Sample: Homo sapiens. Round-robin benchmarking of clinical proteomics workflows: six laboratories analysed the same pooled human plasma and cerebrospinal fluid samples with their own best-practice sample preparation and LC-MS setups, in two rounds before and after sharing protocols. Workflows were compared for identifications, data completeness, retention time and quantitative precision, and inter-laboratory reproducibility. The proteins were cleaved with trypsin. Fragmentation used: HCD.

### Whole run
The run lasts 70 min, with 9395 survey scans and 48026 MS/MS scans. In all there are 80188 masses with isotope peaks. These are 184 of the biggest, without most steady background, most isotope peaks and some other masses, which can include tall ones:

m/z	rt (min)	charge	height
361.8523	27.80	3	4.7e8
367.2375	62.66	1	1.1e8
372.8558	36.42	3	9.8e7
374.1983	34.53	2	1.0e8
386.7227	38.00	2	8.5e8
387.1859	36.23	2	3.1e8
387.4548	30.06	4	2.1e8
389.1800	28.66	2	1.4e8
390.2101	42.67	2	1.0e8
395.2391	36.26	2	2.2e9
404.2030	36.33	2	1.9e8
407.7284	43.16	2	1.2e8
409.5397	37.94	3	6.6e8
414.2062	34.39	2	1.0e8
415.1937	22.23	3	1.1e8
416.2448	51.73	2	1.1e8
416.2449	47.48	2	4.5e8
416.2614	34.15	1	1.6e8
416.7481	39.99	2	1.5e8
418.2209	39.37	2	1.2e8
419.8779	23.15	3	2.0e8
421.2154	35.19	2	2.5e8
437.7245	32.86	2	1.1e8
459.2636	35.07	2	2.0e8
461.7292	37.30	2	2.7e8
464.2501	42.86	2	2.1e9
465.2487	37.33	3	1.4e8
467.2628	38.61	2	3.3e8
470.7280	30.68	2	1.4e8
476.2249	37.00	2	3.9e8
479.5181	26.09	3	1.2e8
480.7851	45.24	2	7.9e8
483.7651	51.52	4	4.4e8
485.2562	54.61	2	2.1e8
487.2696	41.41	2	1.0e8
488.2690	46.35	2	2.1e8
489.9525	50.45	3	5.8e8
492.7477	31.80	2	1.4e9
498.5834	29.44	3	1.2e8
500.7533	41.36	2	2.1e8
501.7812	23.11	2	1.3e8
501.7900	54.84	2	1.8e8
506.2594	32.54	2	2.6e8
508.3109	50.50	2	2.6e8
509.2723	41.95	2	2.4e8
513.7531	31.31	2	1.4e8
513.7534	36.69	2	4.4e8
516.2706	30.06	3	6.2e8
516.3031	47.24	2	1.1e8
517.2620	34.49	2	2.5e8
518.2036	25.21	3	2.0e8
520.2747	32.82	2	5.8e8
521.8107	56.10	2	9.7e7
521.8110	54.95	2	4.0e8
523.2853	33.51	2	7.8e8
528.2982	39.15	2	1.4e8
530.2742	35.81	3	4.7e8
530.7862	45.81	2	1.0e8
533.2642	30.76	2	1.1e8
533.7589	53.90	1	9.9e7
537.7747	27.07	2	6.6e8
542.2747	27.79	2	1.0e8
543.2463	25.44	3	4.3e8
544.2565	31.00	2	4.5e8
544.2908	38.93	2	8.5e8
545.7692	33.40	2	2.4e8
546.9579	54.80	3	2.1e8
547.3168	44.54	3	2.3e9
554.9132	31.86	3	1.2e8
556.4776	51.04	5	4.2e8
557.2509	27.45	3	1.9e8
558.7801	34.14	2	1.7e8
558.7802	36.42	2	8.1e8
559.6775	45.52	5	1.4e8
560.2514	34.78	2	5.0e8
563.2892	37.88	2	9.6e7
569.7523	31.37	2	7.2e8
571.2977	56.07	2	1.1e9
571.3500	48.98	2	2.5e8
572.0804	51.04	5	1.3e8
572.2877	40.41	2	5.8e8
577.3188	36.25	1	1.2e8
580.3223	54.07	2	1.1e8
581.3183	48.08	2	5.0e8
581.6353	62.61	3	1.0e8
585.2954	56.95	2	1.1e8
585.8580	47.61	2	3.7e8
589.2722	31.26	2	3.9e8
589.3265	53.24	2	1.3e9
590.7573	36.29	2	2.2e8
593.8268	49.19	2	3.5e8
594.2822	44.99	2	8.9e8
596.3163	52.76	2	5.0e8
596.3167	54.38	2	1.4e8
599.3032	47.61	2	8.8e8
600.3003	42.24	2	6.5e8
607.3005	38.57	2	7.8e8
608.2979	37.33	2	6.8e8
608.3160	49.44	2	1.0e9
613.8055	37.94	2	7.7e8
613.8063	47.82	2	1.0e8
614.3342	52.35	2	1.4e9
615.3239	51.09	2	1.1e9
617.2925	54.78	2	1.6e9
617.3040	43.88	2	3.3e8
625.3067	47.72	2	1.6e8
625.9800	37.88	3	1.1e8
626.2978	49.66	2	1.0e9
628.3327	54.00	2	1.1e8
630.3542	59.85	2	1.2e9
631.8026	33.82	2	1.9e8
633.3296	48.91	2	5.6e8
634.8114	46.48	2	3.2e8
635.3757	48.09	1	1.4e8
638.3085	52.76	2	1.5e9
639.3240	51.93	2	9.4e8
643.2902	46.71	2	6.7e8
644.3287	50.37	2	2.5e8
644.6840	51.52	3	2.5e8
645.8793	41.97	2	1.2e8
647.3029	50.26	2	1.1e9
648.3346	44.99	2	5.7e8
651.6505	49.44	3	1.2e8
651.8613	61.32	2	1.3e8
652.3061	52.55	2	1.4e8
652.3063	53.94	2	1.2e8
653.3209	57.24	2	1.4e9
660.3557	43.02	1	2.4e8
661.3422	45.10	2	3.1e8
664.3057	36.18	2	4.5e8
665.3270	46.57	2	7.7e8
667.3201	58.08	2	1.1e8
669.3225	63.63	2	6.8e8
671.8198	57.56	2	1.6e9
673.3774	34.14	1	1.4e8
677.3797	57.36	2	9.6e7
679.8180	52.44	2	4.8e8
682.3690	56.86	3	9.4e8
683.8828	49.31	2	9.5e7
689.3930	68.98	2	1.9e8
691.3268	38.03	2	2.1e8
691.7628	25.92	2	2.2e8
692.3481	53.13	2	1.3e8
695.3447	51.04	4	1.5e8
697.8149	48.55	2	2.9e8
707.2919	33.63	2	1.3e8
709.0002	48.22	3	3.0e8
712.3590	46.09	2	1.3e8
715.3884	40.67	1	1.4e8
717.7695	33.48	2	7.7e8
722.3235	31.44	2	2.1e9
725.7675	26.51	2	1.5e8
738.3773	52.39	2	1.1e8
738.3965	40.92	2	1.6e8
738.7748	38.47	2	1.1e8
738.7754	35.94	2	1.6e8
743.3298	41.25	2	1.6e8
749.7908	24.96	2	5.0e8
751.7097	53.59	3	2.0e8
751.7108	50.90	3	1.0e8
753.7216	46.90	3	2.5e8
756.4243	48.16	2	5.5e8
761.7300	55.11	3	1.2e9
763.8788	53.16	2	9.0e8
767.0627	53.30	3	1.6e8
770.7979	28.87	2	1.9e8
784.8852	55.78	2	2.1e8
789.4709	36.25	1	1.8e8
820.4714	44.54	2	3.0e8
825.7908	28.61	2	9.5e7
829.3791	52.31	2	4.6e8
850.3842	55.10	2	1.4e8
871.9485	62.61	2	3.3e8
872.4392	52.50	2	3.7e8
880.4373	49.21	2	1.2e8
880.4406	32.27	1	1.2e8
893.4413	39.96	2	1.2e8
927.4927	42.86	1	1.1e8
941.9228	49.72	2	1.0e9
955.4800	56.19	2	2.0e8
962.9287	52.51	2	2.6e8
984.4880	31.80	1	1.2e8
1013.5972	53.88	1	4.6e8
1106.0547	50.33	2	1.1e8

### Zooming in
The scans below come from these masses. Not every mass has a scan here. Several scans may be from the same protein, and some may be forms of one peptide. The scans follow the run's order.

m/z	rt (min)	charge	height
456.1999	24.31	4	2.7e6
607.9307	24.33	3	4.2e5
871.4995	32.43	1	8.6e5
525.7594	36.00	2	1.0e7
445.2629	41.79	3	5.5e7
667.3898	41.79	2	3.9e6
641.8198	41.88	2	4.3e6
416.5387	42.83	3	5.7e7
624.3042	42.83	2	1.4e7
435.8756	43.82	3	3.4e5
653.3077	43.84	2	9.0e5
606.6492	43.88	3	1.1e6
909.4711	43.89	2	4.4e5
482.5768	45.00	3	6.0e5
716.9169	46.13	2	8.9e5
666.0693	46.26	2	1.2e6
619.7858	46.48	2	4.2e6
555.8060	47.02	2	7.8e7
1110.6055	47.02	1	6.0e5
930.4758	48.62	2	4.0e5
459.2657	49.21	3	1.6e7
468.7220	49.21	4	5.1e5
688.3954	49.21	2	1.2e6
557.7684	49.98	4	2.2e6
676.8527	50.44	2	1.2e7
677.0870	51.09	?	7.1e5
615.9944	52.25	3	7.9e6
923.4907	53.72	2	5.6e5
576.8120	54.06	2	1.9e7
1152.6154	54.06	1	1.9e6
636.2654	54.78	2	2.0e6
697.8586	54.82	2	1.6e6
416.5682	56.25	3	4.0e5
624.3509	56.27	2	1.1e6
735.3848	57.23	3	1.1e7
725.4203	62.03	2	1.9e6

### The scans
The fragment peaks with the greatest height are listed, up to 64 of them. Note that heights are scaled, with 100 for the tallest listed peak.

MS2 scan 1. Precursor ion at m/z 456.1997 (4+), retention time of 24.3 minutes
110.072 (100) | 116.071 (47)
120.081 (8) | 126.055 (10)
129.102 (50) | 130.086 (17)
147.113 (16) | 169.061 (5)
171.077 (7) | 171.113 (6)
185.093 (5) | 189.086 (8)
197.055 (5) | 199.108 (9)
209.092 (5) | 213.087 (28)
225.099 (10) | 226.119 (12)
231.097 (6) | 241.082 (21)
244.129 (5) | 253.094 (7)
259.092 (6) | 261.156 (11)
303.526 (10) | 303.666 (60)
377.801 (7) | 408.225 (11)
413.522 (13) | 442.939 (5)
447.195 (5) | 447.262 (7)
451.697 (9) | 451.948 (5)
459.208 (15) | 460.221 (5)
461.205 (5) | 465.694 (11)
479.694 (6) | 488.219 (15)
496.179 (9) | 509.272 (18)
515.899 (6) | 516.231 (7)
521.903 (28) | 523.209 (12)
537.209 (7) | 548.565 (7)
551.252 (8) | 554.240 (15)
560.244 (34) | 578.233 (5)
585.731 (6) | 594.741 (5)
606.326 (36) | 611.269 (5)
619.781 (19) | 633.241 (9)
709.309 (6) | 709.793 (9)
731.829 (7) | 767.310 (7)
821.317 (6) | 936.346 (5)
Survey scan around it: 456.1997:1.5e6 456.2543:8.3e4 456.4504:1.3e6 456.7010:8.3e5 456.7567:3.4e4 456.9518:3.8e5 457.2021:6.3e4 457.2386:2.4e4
ID: (+42.01)-TDTSHHDQDHPTFNK
Match confidence: 0.85
Other candidates: another sequence or form - 0.15
Identified fragments: imm(H) at 110.072; a1 at 116.071; imm(F) at 120.081; y1-H2O at 129.102; y1-NH3 at 130.086; y1 at 147.113; int(TS-H2O) at 171.077; int(PT-CO) at 171.113; int(TS) at 189.086; int(PT) at 199.108; int(SH) at 225.099; a2 at 231.097; b2-H2O at 241.082; y2-NH3 at 244.129; int(HD) at 253.094; b2 at 259.092; y2 at 261.156; y5++ at 303.666; y3 at 408.225; y10+++ at 413.522; precursor-H2O++++ at 451.697; precursor-NH3++++ at 451.948; y11+++ at 459.208; int(PTFN) at 460.221; y12+++ at 488.219; int(HDQD) at 496.179; y4 at 509.272; y13+++ at 521.903; y9++ at 551.252; y14+++ at 560.244; y5 at 606.326; y10-NH3++ at 611.269; y10++ at 619.781; y12++ at 731.829

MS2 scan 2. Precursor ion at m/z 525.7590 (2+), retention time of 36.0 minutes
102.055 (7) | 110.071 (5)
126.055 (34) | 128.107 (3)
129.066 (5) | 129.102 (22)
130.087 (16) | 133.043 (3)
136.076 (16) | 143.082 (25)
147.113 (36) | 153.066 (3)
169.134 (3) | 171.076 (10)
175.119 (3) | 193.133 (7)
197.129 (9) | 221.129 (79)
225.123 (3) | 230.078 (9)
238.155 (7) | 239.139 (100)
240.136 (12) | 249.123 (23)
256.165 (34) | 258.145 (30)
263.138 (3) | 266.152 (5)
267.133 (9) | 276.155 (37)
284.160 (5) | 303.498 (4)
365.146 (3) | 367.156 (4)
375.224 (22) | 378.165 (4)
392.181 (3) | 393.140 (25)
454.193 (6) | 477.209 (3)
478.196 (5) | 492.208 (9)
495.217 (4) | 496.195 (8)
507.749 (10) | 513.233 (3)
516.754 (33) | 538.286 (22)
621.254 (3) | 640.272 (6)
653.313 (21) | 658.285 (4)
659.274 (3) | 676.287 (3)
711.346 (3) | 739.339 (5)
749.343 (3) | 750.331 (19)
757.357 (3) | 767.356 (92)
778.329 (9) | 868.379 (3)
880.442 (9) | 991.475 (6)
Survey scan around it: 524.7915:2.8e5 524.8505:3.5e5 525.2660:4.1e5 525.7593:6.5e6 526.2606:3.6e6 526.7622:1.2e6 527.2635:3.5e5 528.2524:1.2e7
ID: (+42.01)-QINDYVEK
Match confidence: 0.80
Other candidates: another sequence or form - 0.20
Identified fragments: imm(E) at 102.055; y1-H2O at 129.102; y1-NH3 at 130.087; imm(Y) at 136.076; a1 at 143.082; y1 at 147.113; b1 at 171.076; int(ND) at 230.078; a2 at 256.165; y2-H2O at 258.145; int(YV) at 263.138; b2-H2O at 266.152; b2-NH3 at 267.133; y2 at 276.155; b2 at 284.160; y3 at 375.224; int(DYV) at 378.165; int(YVE) at 392.181; int(NDY) at 393.140; int(NDYV) at 492.208; b4-H2O at 495.217; b4 at 513.233; precursor-H2O++ at 516.754; y4 at 538.286; y5 at 653.313; b5-H2O at 658.285; b5 at 676.287; y6-H2O at 749.343; y6-NH3 at 750.331; b6-H2O at 757.357; y6 at 767.356; y7 at 880.442

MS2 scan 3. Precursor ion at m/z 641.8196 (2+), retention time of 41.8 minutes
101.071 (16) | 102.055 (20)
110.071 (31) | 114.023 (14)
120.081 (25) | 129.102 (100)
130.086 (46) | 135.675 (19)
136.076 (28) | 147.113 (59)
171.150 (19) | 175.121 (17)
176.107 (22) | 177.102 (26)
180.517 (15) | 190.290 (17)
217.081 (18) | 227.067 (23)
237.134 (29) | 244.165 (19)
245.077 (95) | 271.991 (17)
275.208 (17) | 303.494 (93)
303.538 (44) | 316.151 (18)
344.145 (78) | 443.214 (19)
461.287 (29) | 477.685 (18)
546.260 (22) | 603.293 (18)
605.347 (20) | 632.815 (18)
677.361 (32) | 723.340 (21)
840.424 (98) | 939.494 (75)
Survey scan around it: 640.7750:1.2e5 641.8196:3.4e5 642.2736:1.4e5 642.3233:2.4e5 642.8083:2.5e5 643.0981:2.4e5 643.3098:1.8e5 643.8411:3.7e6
ID: (+42.01)-SDVVYTDWKK
Match confidence: 0.85
Other candidates: another sequence or form - 0.15
Identified fragments: a1 at 102.055; y1-H2O at 129.102; y1-NH3 at 130.086; imm(Y) at 136.076; y1 at 147.113; a2 at 217.081; b2-H2O at 227.067; b2 at 245.077; y2 at 275.208; a3 at 316.151; b3 at 344.145; b4 at 443.214; y3 at 461.287; precursor-H2O++ at 632.815; y5 at 677.361; y6 at 840.424; y7 at 939.494

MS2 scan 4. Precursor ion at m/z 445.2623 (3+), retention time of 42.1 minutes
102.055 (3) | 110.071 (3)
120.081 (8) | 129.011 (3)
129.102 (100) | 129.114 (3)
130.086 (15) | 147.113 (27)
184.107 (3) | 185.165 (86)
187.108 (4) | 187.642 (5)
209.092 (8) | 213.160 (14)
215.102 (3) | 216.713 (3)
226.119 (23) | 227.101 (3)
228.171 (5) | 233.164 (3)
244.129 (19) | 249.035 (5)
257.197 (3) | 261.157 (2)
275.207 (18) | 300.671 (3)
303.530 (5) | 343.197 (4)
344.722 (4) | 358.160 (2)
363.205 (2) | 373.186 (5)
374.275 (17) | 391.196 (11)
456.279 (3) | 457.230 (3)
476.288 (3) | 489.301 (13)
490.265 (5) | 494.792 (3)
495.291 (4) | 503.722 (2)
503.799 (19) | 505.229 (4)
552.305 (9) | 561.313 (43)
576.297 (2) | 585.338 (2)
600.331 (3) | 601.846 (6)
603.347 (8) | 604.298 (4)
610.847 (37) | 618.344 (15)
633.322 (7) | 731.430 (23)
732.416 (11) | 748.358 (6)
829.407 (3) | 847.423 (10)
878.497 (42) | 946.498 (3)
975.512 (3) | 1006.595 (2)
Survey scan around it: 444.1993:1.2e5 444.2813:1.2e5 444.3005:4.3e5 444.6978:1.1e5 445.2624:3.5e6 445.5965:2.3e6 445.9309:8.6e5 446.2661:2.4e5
ID: LVDKFLEDVKK
Match confidence: 0.99
Other candidates: nothing close
Identified fragments: imm(E) at 102.055; imm(F) at 120.081; y1-H2O at 129.102; y1-NH3 at 130.086; y1 at 147.113; a2 at 185.165; int(VD-CO) at 187.108; y3++ at 187.642; b2 at 213.160; int(VD) at 215.102; int(VK) at 228.171; int(FL-CO) at 233.164; int(DK) at 244.129; y2-H2O at 257.197; int(FL) at 261.157; y2 at 275.207; y5-H2O++ at 300.671; int(VDK) at 343.197; int(LED) at 358.160; y3 at 374.275; int(DKF) at 391.196; b4 at 456.279; int(LEDV) at 457.230; y4 at 489.301; int(VDKF) at 490.265; y8-H2O++ at 494.792; y8-NH3++ at 495.291; y8++ at 503.799; int(FLED) at 505.229; y9-H2O++ at 552.305; y9++ at 561.313; b5-H2O at 585.338; y5-H2O at 600.331; y10-H2O++ at 601.846; b5 at 603.347; y10++ at 610.847; y5 at 618.344; y6 at 731.430; y7 at 878.497; y8 at 1006.595

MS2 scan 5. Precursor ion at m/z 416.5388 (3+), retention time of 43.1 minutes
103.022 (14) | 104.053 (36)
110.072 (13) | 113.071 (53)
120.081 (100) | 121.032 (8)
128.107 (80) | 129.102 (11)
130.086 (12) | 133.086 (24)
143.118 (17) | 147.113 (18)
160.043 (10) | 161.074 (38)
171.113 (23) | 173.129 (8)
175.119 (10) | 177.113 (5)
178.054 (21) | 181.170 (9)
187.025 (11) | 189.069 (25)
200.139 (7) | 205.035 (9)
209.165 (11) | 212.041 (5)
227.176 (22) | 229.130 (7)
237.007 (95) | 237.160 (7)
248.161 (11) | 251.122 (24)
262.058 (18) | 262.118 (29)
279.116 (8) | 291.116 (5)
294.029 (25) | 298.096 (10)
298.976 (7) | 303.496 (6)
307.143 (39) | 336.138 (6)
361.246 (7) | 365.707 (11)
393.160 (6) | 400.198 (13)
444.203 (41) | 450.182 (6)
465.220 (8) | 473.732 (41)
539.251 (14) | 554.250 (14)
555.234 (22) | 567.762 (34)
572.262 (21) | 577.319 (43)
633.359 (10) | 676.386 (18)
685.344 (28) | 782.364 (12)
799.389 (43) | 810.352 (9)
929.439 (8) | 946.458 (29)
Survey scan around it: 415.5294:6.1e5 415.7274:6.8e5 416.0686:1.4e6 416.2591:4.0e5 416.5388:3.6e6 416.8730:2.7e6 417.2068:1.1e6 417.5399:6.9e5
ID: LGMFNIQHC(+57.02)K
Match confidence: 0.99
Other candidates: nothing close
Identified fragments: imm(M) at 104.053; imm(H) at 110.072; imm(F) at 120.081; y1-H2O at 129.102; y1-NH3 at 130.086; a2 at 143.118; y1 at 147.113; int(GM-CO) at 161.074; b2 at 171.113; int(GM) at 189.069; int(MF-CO) at 251.122; int(FN) at 262.118; int(MF) at 279.116; int(HC(+57.02)) at 298.096; y2 at 307.143; int(GMF) at 336.138; int(MFN) at 393.160; y6++ at 400.198; y3 at 444.203; int(GMFN) at 450.182; y7-NH3++ at 465.220; y7++ at 473.732; y8++ at 539.251; y4-H2O at 554.250; y4-NH3 at 555.234; y9++ at 567.762; y4 at 572.262; y5 at 685.344; y6-NH3 at 782.364; y6 at 799.389; y7-NH3 at 929.439; y7 at 946.458

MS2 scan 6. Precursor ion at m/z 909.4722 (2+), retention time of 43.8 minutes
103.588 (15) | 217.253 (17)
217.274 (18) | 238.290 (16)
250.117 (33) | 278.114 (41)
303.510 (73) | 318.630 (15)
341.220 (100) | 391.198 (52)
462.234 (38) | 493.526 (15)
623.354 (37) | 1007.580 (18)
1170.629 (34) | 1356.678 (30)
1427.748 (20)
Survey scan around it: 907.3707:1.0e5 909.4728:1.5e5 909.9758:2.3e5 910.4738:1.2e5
ID: NYLAWYQQKPGQPPK
Match confidence: 0.99
Other candidates: nothing close
Identified fragments: a2 at 250.117; b2 at 278.114; y3 at 341.220; b3 at 391.198; b4 at 462.234; y6 at 623.354; y10 at 1170.629; y12 at 1427.748

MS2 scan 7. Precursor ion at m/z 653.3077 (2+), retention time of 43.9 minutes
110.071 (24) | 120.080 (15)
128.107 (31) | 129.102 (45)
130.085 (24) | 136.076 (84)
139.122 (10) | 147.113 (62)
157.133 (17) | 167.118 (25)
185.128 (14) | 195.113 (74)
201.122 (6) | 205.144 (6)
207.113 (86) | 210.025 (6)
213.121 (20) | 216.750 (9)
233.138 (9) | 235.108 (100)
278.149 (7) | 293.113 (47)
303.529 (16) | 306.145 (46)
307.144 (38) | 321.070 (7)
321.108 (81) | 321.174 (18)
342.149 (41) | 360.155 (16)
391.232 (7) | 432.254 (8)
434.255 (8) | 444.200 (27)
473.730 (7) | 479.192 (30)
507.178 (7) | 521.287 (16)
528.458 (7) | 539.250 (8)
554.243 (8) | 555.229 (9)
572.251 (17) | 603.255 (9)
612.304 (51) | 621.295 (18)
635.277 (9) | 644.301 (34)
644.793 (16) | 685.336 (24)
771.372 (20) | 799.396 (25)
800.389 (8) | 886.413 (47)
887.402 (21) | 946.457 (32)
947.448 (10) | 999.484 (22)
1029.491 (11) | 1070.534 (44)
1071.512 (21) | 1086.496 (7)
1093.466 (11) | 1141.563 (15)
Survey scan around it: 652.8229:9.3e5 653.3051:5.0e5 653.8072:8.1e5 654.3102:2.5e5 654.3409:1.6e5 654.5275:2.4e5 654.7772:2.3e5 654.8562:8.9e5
Against scan 5, the neutral mass is about 58.01 Da heavier. The peaks in common include scan 5's y1, y2, y3, y4, y5, y6, y7 and y7++.
ID: (+42.01)-LGM(+15.99)FNIQHC(+57.02)K
Match confidence: 0.85
Other candidates: another sequence or form - 0.15
Identified fragments: imm(H) at 110.071; imm(F) at 120.080; a1 at 128.107; y1-H2O at 129.102; y1-NH3 at 130.085; y1 at 147.113; a2 at 185.128; b2-H2O at 195.113; b2 at 213.121; y2 at 307.144; b3-H2O at 342.149; b3 at 360.155; y3 at 444.200; y7++ at 473.730; y4-NH3 at 555.229; y4 at 572.251; b5-H2O at 603.255; precursor-H2O++ at 644.301; precursor-NH3++ at 644.793; y5 at 685.336; y6 at 799.396; y7 at 946.457; b8 at 999.484; y8-CH4SO at 1029.491

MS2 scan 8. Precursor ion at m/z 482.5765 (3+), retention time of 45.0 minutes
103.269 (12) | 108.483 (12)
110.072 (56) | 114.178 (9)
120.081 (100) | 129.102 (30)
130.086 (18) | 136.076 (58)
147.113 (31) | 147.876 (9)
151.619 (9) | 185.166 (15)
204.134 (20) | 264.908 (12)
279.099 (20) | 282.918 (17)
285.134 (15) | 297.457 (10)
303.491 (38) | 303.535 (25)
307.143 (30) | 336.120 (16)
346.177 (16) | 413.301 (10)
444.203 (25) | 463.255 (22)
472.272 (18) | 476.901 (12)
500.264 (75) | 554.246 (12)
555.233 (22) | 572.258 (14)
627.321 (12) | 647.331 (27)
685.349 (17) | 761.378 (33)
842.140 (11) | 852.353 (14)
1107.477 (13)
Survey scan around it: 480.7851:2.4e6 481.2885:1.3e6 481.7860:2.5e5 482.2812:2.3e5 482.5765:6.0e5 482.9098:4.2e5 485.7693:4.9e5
Compared with scan 7, the neutral mass is about 140.11 Da heavier. Shared peaks include scan 7's y1, y2, y3, y4 and y5. Shifted by that mass: that scan's b3 to 500.264 (b4 here).
ID: (+42.01)-RLGMFNIQHC(+57.02)K
Match confidence: 0.80
Other candidates: another sequence or form - 0.20
Identified fragments: imm(H) at 110.072; imm(F) at 120.081; y1-H2O at 129.102; y1-NH3 at 130.086; y1 at 147.113; y2 at 307.143; y3 at 444.203; a4 at 472.272; precursor-NH3+++ at 476.901; b4 at 500.264; y4-H2O at 554.246; y4-NH3 at 555.233; y4 at 572.258; b5 at 647.331; y5 at 685.349; b6 at 761.378

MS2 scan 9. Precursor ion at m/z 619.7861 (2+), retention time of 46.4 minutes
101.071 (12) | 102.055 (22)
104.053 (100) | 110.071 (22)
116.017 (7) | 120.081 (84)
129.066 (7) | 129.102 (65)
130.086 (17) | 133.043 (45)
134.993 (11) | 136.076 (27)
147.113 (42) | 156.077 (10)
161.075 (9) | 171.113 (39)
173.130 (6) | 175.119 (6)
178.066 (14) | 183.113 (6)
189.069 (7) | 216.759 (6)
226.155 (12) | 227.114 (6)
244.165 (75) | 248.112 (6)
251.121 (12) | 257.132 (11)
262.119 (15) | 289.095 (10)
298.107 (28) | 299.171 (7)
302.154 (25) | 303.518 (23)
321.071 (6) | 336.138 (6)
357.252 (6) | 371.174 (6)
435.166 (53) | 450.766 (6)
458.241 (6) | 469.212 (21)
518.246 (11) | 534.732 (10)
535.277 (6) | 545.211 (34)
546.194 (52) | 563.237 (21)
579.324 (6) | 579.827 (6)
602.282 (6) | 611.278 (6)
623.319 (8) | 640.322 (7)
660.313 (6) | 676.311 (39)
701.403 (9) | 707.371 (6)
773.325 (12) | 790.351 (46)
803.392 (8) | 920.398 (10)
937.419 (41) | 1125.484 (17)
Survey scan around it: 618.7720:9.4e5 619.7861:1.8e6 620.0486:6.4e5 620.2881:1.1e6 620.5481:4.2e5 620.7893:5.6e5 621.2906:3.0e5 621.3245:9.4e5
Relative to scan 5, this peptide measures about 9.04 Da lighter. Recurring here: scan 5's b2 and y1. Moved by the same mass: that scan's y2 to 298.107, y3 to 435.166, y5 to 676.311, y6 to 790.351, y7 to 937.419.
ID: LGMFNIQHC(+47.98)K
Match confidence: 0.90
Other candidates: nothing close
Identified fragments: imm(Q) at 101.071; imm(M) at 104.053; imm(H) at 110.071; imm(F) at 120.081; y1-H2O at 129.102; y1-NH3 at 130.086; y1 at 147.113; int(GM-CO) at 161.075; b2 at 171.113; int(GM) at 189.069; int(FN) at 262.119; y2 at 298.107; b3 at 302.154; int(GMF) at 336.138; y3 at 435.166; y7++ at 469.212; y8++ at 534.732; y4-H2O at 545.211; y4-NH3 at 546.194; precursor-NH3++ at 611.278; y5 at 676.311; y6-NH3 at 773.325; y6 at 790.351; y7-NH3 at 920.398; y7 at 937.419; y9 at 1125.484

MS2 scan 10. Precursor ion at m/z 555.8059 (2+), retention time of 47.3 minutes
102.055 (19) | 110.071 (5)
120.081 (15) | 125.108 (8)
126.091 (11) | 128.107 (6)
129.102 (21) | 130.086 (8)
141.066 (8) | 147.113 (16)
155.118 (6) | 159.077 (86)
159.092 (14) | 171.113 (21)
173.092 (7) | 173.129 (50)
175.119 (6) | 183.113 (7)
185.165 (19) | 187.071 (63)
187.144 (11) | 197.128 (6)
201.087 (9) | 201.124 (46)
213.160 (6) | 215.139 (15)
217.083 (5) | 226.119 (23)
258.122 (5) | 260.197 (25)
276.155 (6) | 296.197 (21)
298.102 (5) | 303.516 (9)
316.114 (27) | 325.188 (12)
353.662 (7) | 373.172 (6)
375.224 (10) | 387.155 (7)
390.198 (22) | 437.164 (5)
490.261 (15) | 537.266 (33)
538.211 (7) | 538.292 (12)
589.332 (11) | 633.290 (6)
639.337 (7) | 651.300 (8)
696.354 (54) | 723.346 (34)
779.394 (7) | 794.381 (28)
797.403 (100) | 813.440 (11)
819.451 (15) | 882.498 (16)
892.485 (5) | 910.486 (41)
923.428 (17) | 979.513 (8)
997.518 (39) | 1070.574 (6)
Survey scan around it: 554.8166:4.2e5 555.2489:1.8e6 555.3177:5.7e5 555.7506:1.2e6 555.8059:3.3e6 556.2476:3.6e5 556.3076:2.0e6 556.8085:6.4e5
ID: LSITGTYDLK
Match confidence: 0.99
Other candidates: nothing close
Identified fragments: y1-H2O at 129.102; y1-NH3 at 130.086; int(TG-H2O) at 141.066; y1 at 147.113; int(TG) at 159.077; a2 at 173.129; b2-H2O at 183.113; int(IT-CO) at 187.144; int(IT-H2O) at 197.128; b2 at 201.124; int(IT) at 215.139; y2 at 260.197; b3-H2O at 296.197; y3 at 375.224; y7-H2O++ at 390.198; int(GTYD) at 437.164; y9-H2O++ at 490.261; y4 at 538.292; y5 at 639.337; y6 at 696.354; y7-H2O at 779.394; y7 at 797.403; y8-H2O at 892.485; y8 at 910.486; y9-H2O at 979.513; y9 at 997.518

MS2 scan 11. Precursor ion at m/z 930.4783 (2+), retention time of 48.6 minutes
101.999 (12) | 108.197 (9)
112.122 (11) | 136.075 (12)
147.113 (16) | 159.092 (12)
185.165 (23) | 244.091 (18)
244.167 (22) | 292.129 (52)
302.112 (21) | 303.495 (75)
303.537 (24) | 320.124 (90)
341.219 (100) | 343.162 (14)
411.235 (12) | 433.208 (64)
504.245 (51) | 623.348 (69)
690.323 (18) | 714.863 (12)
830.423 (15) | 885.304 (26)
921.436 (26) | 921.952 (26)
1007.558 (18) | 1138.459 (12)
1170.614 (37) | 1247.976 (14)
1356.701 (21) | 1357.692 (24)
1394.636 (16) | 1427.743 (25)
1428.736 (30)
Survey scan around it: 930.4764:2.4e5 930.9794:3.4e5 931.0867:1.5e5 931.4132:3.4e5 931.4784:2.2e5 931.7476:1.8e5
Relative to scan 6, this peptide measures about 42.01 Da heavier. Shared peaks include scan 6's y3, y6, y10 and y12. Moved by the same mass: scan 6's b2 to 320.124, b3 to 433.208, b4 to 504.245.
ID: (+42.01)-NYLAWYQQKPGQPPK
Match confidence: 0.90
Other candidates: nothing close
Identified fragments: imm(Y) at 136.075; y1 at 147.113; imm(W) at 159.092; y2 at 244.167; a2 at 292.129; b2-H2O at 302.112; b2 at 320.124; y3 at 341.219; int(QKPG) at 411.235; b3 at 433.208; b4 at 504.245; y6 at 623.348; b5 at 690.323; precursor-NH3++ at 921.952; y9 at 1007.558; y10 at 1170.614; y11 at 1356.701; y12 at 1427.743; y12 iso1 at 1428.736

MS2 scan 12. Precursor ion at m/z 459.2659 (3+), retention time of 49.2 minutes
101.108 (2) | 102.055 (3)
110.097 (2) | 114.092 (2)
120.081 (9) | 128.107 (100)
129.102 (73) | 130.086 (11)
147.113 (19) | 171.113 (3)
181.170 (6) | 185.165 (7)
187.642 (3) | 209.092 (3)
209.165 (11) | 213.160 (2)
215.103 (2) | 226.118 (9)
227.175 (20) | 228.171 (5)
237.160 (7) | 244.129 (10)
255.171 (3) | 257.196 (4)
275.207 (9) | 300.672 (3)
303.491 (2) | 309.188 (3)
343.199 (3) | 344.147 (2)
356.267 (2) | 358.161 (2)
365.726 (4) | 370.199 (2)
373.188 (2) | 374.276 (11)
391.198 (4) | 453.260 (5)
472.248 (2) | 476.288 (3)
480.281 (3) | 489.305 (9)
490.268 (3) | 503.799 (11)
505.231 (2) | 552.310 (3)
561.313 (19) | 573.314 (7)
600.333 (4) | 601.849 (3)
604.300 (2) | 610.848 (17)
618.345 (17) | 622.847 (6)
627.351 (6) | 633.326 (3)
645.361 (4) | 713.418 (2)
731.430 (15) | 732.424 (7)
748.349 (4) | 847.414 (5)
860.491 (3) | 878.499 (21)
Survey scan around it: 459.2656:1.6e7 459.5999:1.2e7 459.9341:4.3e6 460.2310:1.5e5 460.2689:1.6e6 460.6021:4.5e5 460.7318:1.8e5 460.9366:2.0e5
Compared with scan 4, this peptide measures about 42.01 Da heavier. Recurring here: that scan's y3++, y4, y5, y6, y7, y8++, y9++ and y10++. Shifted by that mass: that scan's b2 to 255.171, b5 to 645.361.
ID: (+42.01)-LVDKFLEDVKK
Match confidence: 0.90
Other candidates: nothing close
Identified fragments: imm(K) at 101.108; imm(E) at 102.055; imm(F) at 120.081; a1 at 128.107; y1-H2O at 129.102; y1-NH3 at 130.086; y1 at 147.113; y3++ at 187.642; int(VD) at 215.103; a2 at 227.175; int(VK) at 228.171; b2-H2O at 237.160; int(DK) at 244.129; b2 at 255.171; y2-H2O at 257.196; y2 at 275.207; y5-H2O++ at 300.672; int(VDK) at 343.199; int(EDV) at 344.147; y3-H2O at 356.267; int(LED) at 358.161; b3 at 370.199; y3 at 374.276; int(DKF) at 391.198; precursor-H2O+++ at 453.260; b4-H2O at 480.281; y4 at 489.305; int(VDKF) at 490.268; y8++ at 503.799; int(FLED) at 505.231; y9-H2O++ at 552.310; y9++ at 561.313; y5-H2O at 600.333; y10-H2O++ at 601.849; y10++ at 610.848; y5 at 618.345; b5-H2O at 627.351; b5 at 645.361; y6-H2O at 713.418; y6 at 731.430; y7-H2O at 860.491; y7 at 878.499

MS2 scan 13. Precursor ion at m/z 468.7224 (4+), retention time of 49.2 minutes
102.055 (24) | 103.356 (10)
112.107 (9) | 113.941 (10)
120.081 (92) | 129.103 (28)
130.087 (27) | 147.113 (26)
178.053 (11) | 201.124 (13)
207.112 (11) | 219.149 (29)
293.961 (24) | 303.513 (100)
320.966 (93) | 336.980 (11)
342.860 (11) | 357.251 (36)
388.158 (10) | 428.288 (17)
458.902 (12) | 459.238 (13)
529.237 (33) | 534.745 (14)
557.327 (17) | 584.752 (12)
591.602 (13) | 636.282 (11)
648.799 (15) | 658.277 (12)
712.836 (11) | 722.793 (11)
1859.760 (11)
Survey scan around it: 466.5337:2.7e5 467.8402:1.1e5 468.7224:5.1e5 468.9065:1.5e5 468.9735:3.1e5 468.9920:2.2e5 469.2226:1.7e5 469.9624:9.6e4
ID: VFSNGADLSGVTEEAPLK with a calcium ion in place of two protons (+37.947 Da); the site is not settled
Match confidence: 0.40
Other candidates: another sequence or form - 0.60
Identified fragments: imm(E) at 102.055; imm(F) at 120.081; y1-H2O at 129.103; y1-NH3 at 130.087; y1 at 147.113; a2 at 219.149; y3 at 357.251; y4 at 428.288; y10++ at 534.745; y5 at 557.327; y12++ at 648.799; y14++ at 712.836

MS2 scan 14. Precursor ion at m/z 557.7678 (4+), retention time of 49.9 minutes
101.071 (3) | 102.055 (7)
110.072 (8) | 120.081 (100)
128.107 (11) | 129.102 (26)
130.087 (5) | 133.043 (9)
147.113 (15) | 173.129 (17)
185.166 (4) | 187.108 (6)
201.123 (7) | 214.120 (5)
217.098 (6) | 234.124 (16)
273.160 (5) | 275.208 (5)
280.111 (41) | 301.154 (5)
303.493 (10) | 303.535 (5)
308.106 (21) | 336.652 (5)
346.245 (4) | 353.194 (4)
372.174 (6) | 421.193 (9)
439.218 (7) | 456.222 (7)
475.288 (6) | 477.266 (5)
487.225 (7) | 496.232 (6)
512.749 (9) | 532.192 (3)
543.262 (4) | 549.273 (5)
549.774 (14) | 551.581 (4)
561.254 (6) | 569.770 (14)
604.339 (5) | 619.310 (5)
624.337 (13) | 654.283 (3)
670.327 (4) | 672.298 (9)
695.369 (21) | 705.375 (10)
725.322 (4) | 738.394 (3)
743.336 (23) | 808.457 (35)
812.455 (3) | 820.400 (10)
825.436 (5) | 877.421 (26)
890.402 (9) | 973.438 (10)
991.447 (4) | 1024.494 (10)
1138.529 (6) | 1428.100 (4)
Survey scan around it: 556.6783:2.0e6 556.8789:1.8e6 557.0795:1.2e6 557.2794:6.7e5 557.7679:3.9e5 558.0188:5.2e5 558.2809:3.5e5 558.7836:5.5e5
ID: (+42.01)-LYHSEAFTVNFGDTEEAKK
Match confidence: 0.80
Other candidates: another sequence or form - 0.20
Identified fragments: imm(E) at 102.055; imm(H) at 110.072; imm(F) at 120.081; a1 at 128.107; y1-H2O at 129.102; y1-NH3 at 130.087; y1 at 147.113; int(TV-CO) at 173.129; int(TV) at 201.123; int(VN) at 214.120; y2 at 275.208; b2-H2O at 301.154; b5++ at 336.652; y3 at 346.245; y6++ at 353.194; b6++ at 372.174; y8++ at 439.218; b3 at 456.222; y4 at 475.288; b8-H2O++ at 487.225; b8++ at 496.232; y9++ at 512.749; b4 at 543.262; y10-NH3++ at 561.254; y10++ at 569.770; y5 at 604.339; y11++ at 619.310; b5-H2O at 654.283; b5 at 672.298; y6 at 705.375; b6-H2O at 725.322; b6 at 743.336; y7 at 820.400; y8 at 877.421; b7 at 890.402; b8-H2O at 973.438; b8 at 991.447; y9 at 1024.494; y10 at 1138.529

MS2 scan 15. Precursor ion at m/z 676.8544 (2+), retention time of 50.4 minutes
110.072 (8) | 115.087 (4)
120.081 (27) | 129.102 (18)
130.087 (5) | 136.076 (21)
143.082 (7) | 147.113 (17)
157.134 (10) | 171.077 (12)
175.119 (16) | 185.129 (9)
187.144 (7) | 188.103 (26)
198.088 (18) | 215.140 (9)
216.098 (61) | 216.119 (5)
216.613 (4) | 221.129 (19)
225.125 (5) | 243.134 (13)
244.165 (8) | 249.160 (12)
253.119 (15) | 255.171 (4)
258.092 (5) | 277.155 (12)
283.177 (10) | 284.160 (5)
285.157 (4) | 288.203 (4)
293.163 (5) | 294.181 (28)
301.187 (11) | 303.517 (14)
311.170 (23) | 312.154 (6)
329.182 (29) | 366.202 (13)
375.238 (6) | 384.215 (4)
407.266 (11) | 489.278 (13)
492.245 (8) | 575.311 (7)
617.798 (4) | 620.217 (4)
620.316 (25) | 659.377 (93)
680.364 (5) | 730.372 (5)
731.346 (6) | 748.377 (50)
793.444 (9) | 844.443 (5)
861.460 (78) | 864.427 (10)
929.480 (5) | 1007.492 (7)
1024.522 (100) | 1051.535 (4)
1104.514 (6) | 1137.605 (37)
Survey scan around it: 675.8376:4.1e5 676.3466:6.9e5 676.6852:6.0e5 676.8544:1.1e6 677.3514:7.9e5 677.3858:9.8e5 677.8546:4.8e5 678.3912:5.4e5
ID: NTLYLQMNSLR
Match confidence: 0.99
Other candidates: nothing close
Identified fragments: imm(Y) at 136.076; y1 at 175.119; int(TL-CO) at 187.144; a2 at 188.103; b2-H2O at 198.088; int(TL) at 215.140; b2 at 216.098; int(LY-CO) at 249.160; int(LY) at 277.155; y2 at 288.203; a3 at 301.187; b3-H2O at 311.170; b3-NH3 at 312.154; b3 at 329.182; y3 at 375.238; y4 at 489.278; b4 at 492.245; y5 at 620.316; y6-H2O at 730.372; y6-NH3 at 731.346; y6 at 748.377; y7 at 861.460; b7 at 864.427; y8-NH3 at 1007.492; y8 at 1024.522; y9 at 1137.605

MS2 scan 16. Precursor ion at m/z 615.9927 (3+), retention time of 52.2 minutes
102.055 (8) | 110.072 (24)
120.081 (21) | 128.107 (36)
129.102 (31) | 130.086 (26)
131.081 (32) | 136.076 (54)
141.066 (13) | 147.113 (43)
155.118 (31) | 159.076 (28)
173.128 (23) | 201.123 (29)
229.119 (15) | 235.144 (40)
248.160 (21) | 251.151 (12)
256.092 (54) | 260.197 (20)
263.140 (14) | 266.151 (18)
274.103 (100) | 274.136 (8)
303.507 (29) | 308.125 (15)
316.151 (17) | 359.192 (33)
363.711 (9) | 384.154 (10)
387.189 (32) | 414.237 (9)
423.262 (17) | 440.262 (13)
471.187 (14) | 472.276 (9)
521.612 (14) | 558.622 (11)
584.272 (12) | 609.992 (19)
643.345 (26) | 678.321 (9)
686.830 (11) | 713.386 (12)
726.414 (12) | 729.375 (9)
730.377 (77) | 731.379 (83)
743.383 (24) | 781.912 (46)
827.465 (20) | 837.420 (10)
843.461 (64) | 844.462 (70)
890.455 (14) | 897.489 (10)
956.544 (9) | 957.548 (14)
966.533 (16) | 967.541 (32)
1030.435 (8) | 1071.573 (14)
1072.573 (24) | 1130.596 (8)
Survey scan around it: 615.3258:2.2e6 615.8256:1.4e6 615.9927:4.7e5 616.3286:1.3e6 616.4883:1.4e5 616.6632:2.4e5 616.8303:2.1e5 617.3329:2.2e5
ID: (+42.01)-LQHLENELTHDIITK
Match confidence: 0.75
Other candidates: another sequence or form - 0.25
Identified fragments: imm(E) at 102.055; imm(H) at 110.072; a1 at 128.107; y1-H2O at 129.102; y1-NH3 at 130.086; y1 at 147.113; y2 at 248.160; b2-H2O at 266.151; y6++ at 363.711; y7++ at 414.237; y13+++ at 521.612; precursor-H2O+++ at 609.992; b11-NH3++ at 678.321; b11++ at 686.830; y12++ at 713.386; y6 at 726.414; b12++ at 743.383; y13++ at 781.912; y7 at 827.465; y14-NH3++ at 837.420

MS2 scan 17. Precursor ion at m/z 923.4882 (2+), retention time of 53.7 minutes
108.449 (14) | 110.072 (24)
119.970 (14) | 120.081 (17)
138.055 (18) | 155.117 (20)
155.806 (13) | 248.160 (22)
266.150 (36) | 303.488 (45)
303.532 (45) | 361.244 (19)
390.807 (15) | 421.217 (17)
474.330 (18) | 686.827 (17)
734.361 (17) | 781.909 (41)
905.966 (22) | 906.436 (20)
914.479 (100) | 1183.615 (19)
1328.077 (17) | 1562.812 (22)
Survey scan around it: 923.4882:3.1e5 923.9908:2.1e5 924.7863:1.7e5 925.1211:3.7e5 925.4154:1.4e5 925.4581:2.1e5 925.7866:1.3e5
ID: (+42.01)-LQHLENELTHDIITK
Match confidence: 0.50
Other candidates: another sequence or form - 0.50
Identified fragments: imm(H) at 110.072; y2 at 248.160; b2-H2O at 266.150; y3 at 361.244; b3 at 421.217; y4 at 474.330; b11++ at 686.827; b12-H2O++ at 734.361; y13++ at 781.909; b7 at 906.436; precursor-H2O++ at 914.479; y10 at 1183.615; y13 at 1562.812

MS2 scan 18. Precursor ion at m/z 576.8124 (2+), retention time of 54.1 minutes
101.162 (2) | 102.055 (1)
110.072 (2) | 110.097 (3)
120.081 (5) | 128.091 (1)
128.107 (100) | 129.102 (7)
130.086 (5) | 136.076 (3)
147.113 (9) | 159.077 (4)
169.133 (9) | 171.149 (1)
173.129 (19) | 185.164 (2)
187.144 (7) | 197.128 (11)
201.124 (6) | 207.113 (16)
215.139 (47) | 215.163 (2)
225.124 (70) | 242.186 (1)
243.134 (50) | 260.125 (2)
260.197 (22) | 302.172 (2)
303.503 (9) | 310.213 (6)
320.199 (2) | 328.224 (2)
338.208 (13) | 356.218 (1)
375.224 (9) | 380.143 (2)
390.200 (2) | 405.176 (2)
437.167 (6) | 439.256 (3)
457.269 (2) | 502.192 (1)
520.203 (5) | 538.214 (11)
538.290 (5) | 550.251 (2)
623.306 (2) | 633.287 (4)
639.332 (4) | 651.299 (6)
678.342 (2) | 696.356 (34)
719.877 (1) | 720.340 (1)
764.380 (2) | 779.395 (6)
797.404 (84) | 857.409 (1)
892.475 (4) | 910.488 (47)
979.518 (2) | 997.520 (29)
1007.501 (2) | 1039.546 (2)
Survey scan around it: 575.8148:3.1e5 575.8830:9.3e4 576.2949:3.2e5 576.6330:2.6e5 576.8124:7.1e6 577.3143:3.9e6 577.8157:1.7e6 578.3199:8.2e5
Against scan 10, the neutral mass is about 42.01 Da heavier. Shared peaks include that scan's y2, y3, y4, y5, y6, y7, y8 and y9. Moved by the same mass: that scan's b2 to 243.134.
ID: (+42.01)-LSITGTYDLK
Match confidence: 0.85
Other candidates: another sequence or form - 0.15
Identified fragments: a1 at 128.107; y1-H2O at 129.102; y1-NH3 at 130.086; imm(Y) at 136.076; y1 at 147.113; int(TG) at 159.077; int(SI-CO) at 173.129; int(SI) at 201.124; a2 at 215.139; b2-H2O at 225.124; y2-H2O at 242.186; b2 at 243.134; int(TGT) at 260.125; y2 at 260.197; int(SIT) at 302.172; a3 at 328.224; b3-H2O at 338.208; b3 at 356.218; y3 at 375.224; int(TYD) at 380.143; y7-H2O++ at 390.200; int(GTYD) at 437.167; b4-H2O at 439.256; b4 at 457.269; y4 at 538.290; y5 at 639.332; y6-H2O at 678.342; y6 at 696.356; y7-H2O at 779.395; y7 at 797.404; y8-H2O at 892.475; y8 at 910.488; y9-H2O at 979.518; y9 at 997.520

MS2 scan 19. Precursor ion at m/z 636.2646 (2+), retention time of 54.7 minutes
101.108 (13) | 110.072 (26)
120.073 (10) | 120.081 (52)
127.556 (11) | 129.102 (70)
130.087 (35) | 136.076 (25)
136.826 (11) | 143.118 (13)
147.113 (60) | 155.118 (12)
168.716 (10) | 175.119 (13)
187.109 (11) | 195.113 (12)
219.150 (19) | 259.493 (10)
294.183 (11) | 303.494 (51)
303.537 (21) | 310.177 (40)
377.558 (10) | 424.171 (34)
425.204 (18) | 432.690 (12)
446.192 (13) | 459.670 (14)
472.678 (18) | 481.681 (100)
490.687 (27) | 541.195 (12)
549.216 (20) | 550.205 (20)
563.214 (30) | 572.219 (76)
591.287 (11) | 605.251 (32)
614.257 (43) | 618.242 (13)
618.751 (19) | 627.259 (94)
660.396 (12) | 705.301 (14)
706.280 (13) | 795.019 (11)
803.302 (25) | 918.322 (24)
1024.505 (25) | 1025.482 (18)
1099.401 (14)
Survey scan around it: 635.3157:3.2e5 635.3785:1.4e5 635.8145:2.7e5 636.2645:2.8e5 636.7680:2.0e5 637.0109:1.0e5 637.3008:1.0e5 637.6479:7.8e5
ID: no confident match

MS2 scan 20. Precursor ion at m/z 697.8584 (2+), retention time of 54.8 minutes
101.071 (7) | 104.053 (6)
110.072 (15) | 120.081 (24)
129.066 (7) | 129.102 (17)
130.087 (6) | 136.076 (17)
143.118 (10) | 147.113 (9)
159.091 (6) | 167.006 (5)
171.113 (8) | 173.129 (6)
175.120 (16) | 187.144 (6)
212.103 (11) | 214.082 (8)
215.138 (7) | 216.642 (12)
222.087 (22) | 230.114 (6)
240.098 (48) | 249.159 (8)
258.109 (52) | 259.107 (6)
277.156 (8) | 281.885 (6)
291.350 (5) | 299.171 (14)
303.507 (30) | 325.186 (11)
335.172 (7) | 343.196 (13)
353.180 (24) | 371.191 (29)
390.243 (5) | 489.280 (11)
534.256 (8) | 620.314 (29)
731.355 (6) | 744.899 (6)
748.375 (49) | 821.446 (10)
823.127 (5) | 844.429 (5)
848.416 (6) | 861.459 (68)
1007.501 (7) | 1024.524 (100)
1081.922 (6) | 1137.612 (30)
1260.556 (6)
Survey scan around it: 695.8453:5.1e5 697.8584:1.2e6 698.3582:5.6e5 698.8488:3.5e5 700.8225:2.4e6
Compared with scan 15, this peptide measures about 42.01 Da heavier. Recurring here: that scan's y1, y4, y5, y6, y7, y8 and y9. Moved by the same mass: scan 15's b2 to 258.109, b3 to 371.191, b4 to 534.256.
ID: (+42.01)-NTLYLQMNSLR
Match confidence: 0.85
Other candidates: another sequence or form - 0.15
Identified fragments: imm(Q) at 101.071; imm(M) at 104.053; a1 at 129.066; imm(Y) at 136.076; y1 at 175.120; int(TL-CO) at 187.144; int(TL) at 215.138; a2 at 230.114; b2-H2O at 240.098; int(LY-CO) at 249.159; b2 at 258.109; int(LY) at 277.156; a3 at 343.196; b3-H2O at 353.180; b3 at 371.191; y4 at 489.280; b4 at 534.256; y5 at 620.314; y6-NH3 at 731.355; y6 at 748.375; y7-NH3 at 844.429; y7 at 861.459; y8-NH3 at 1007.501; y8 at 1024.524; y9 at 1137.612

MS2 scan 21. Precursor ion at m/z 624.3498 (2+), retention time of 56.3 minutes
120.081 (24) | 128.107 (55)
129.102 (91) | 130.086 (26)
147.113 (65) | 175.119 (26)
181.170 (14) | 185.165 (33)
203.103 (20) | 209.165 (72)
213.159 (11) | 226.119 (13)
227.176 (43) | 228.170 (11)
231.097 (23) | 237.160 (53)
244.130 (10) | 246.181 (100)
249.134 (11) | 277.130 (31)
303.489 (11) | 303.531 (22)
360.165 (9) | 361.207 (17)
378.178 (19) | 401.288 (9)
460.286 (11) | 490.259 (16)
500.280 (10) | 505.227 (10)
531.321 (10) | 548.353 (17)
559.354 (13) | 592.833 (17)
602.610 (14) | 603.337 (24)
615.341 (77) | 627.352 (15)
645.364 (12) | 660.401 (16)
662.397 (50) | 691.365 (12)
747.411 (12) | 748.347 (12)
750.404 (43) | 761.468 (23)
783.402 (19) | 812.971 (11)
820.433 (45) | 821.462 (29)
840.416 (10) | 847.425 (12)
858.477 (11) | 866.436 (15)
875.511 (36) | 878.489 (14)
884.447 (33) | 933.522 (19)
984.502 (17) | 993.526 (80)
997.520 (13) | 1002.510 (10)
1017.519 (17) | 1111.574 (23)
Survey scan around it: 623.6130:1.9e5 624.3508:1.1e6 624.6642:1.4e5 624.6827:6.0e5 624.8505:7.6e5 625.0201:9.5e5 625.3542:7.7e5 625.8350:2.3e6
Compared with scan 12, the neutral mass is about 128.09 Da lighter. The peaks in common include that scan's b5 and y1. Shifted by that mass: that scan's y3 to 246.181 (y2 here), y4 to 361.207 (y3 here), y5 to 490.259 (y4 here), y6 to 603.337 (y5 here), y7 to 750.404 (y6 here).
ID: (+42.01)-LVDKFLEDVK
Match confidence: 0.90
Other candidates: nothing close
Identified fragments: imm(F) at 120.081; a1 at 128.107; y1-H2O at 129.102; y1-NH3 at 130.086; y1 at 147.113; a2 at 227.176; y2-H2O at 228.170; b2-H2O at 237.160; int(DK) at 244.130; y2 at 246.181; y3 at 361.207; y4 at 490.259; int(FLED) at 505.227; y5 at 603.337; precursor-H2O++ at 615.341; b5-H2O at 627.352; b5 at 645.364; y6 at 750.404; y7 at 878.489; b8-H2O at 984.502; y8 at 993.526; b8 at 1002.510

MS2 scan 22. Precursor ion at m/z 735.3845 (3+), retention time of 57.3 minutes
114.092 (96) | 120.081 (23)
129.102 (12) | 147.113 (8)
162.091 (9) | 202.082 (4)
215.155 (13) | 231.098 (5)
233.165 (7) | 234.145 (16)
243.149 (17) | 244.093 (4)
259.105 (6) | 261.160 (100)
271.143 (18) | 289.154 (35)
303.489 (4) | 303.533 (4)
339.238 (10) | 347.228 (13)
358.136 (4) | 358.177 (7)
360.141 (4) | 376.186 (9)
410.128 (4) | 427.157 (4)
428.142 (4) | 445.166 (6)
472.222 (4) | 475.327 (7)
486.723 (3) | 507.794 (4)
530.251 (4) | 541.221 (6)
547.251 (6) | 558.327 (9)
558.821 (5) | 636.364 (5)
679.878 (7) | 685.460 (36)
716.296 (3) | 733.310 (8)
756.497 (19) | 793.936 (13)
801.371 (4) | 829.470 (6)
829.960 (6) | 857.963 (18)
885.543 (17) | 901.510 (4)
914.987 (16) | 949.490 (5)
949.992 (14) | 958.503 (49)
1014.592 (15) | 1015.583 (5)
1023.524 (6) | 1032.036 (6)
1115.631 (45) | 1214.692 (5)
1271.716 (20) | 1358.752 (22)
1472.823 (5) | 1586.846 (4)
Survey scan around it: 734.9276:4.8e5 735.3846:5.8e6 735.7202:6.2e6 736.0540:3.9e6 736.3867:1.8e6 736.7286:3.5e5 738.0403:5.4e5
ID: (+42.01)-VFSNGADLSGVTEEAPLKLSK
Match confidence: 0.75
Other candidates: another sequence or form - 0.25
Identified fragments: a1 at 114.092; imm(F) at 120.081; y1-H2O at 129.102; y1 at 147.113; int(SN) at 202.082; int(TE) at 231.098; y2 at 234.145; int(GAD) at 244.093; int(SNG) at 259.105; a2 at 261.160; b2-H2O at 271.143; b2 at 289.154; int(PLK) at 339.238; y3 at 347.228; int(NGAD) at 358.136; b3-H2O at 358.177; int(TEE) at 360.141; b3 at 376.186; b4-H2O at 472.222; y4 at 475.327; y9++ at 507.794; b5 at 547.251; y12++ at 636.364; y13++ at 679.878; y6 at 685.460; b7-NH3 at 716.296; b7 at 733.310; y7 at 756.497; y15++ at 793.936; y17++ at 857.963; y8 at 885.543; y18++ at 914.987; y19-H2O++ at 949.490; y19-NH3++ at 949.992; y19++ at 958.503; y9 at 1014.592; y20-NH3++ at 1023.524; y20++ at 1032.036; y10 at 1115.631; y11 at 1214.692; y12 at 1271.716; y13 at 1358.752

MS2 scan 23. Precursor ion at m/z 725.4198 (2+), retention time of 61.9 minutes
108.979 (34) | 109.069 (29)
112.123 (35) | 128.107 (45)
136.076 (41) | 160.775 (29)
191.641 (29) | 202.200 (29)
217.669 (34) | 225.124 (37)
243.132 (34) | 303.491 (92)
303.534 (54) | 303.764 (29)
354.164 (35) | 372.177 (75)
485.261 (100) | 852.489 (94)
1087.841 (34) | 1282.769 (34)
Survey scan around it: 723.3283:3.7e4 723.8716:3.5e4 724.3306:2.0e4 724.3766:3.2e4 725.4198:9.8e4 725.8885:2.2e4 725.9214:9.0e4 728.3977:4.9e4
ID: (+42.01)-LSELIQPLPLER
Match confidence: 0.40
Other candidates: another sequence or form - 0.60
Identified fragments: a1 at 128.107; b2-H2O at 225.124; b2 at 243.132; b3-H2O at 354.164; b3 at 372.177; b4 at 485.261; y7 at 852.489

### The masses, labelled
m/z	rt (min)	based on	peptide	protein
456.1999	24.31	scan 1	(+42.01)-TDTSHHDQDHPTFNK	SERPINA1
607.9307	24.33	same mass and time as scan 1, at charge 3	(+42.01)-TDTSHHDQDHPTFNK	SERPINA1
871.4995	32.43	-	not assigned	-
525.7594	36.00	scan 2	(+42.01)-QINDYVEK (uncertain)	SERPINA1, if the peptide is right
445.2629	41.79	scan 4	LVDKFLEDVKK	SERPINA1
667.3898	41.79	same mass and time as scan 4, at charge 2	LVDKFLEDVKK	SERPINA1
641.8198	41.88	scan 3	(+42.01)-SDVVYTDWKK	ORM1
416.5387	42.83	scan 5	LGMFNIQHC(+57.02)K	SERPINA1
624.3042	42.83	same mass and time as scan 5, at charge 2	LGMFNIQHC(+57.02)K	SERPINA1
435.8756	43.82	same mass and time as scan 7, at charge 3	(+42.01)-LGM(+15.99)FNIQHC(+57.02)K	SERPINA1
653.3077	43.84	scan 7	(+42.01)-LGM(+15.99)FNIQHC(+57.02)K	SERPINA1
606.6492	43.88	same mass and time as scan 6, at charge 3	NYLAWYQQKPGQPPK	IGKV4-1
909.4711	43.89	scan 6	NYLAWYQQKPGQPPK	IGKV4-1
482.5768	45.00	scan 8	(+42.01)-RLGMFNIQHC(+57.02)K (uncertain)	SERPINA1, if the peptide is right
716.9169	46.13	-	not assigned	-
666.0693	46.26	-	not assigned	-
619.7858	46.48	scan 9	LGMFNIQHC(+47.98)K	SERPINA1
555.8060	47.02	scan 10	LSITGTYDLK	SERPINA1
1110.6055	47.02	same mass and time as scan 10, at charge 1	LSITGTYDLK	SERPINA1
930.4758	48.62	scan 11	(+42.01)-NYLAWYQQKPGQPPK	IGKV4-1
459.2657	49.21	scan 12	(+42.01)-LVDKFLEDVKK	SERPINA1
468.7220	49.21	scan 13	VFSNGADLSGVTEEAPLK with a calcium ion in place of two protons (+37.947 Da); the site is not settled (only a guess)	SERPINA1, if the peptide is right
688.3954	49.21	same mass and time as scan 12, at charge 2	(+42.01)-LVDKFLEDVKK	SERPINA1
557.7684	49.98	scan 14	(+42.01)-LYHSEAFTVNFGDTEEAKK (uncertain)	SERPINA1, if the peptide is right
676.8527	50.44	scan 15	NTLYLQMNSLR	IGHV3-23 (or a close relative)
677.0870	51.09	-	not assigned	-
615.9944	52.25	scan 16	(+42.01)-LQHLENELTHDIITK (uncertain)	SERPINA1, if the peptide is right
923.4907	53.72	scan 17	(+42.01)-LQHLENELTHDIITK (uncertain)	SERPINA1, if the peptide is right
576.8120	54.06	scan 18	(+42.01)-LSITGTYDLK	SERPINA1
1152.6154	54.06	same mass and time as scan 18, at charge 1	(+42.01)-LSITGTYDLK	SERPINA1
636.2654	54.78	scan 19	not assigned	-
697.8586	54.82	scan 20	(+42.01)-NTLYLQMNSLR	IGHV3-23 (or a close relative)
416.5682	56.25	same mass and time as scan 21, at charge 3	(+42.01)-LVDKFLEDVK	SERPINA1
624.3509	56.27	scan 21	(+42.01)-LVDKFLEDVK	SERPINA1
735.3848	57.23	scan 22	(+42.01)-VFSNGADLSGVTEEAPLKLSK (uncertain)	SERPINA1, if the peptide is right
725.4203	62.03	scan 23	(+42.01)-LSELIQPLPLER (only a guess)	KLK6, if the peptide is right

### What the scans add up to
- Scans 1, 4, 5, 7, 9, 10, 12, 18 and 21: 5 peptides of Alpha-1-antitrypsin (SERPINA1, P01009). These scans cover residues 35-49, 150-160, 248-257 and 315-324 of its 418 residues. Scans 2, 8, 13, 14, 16, 17 and 22 may belong here too.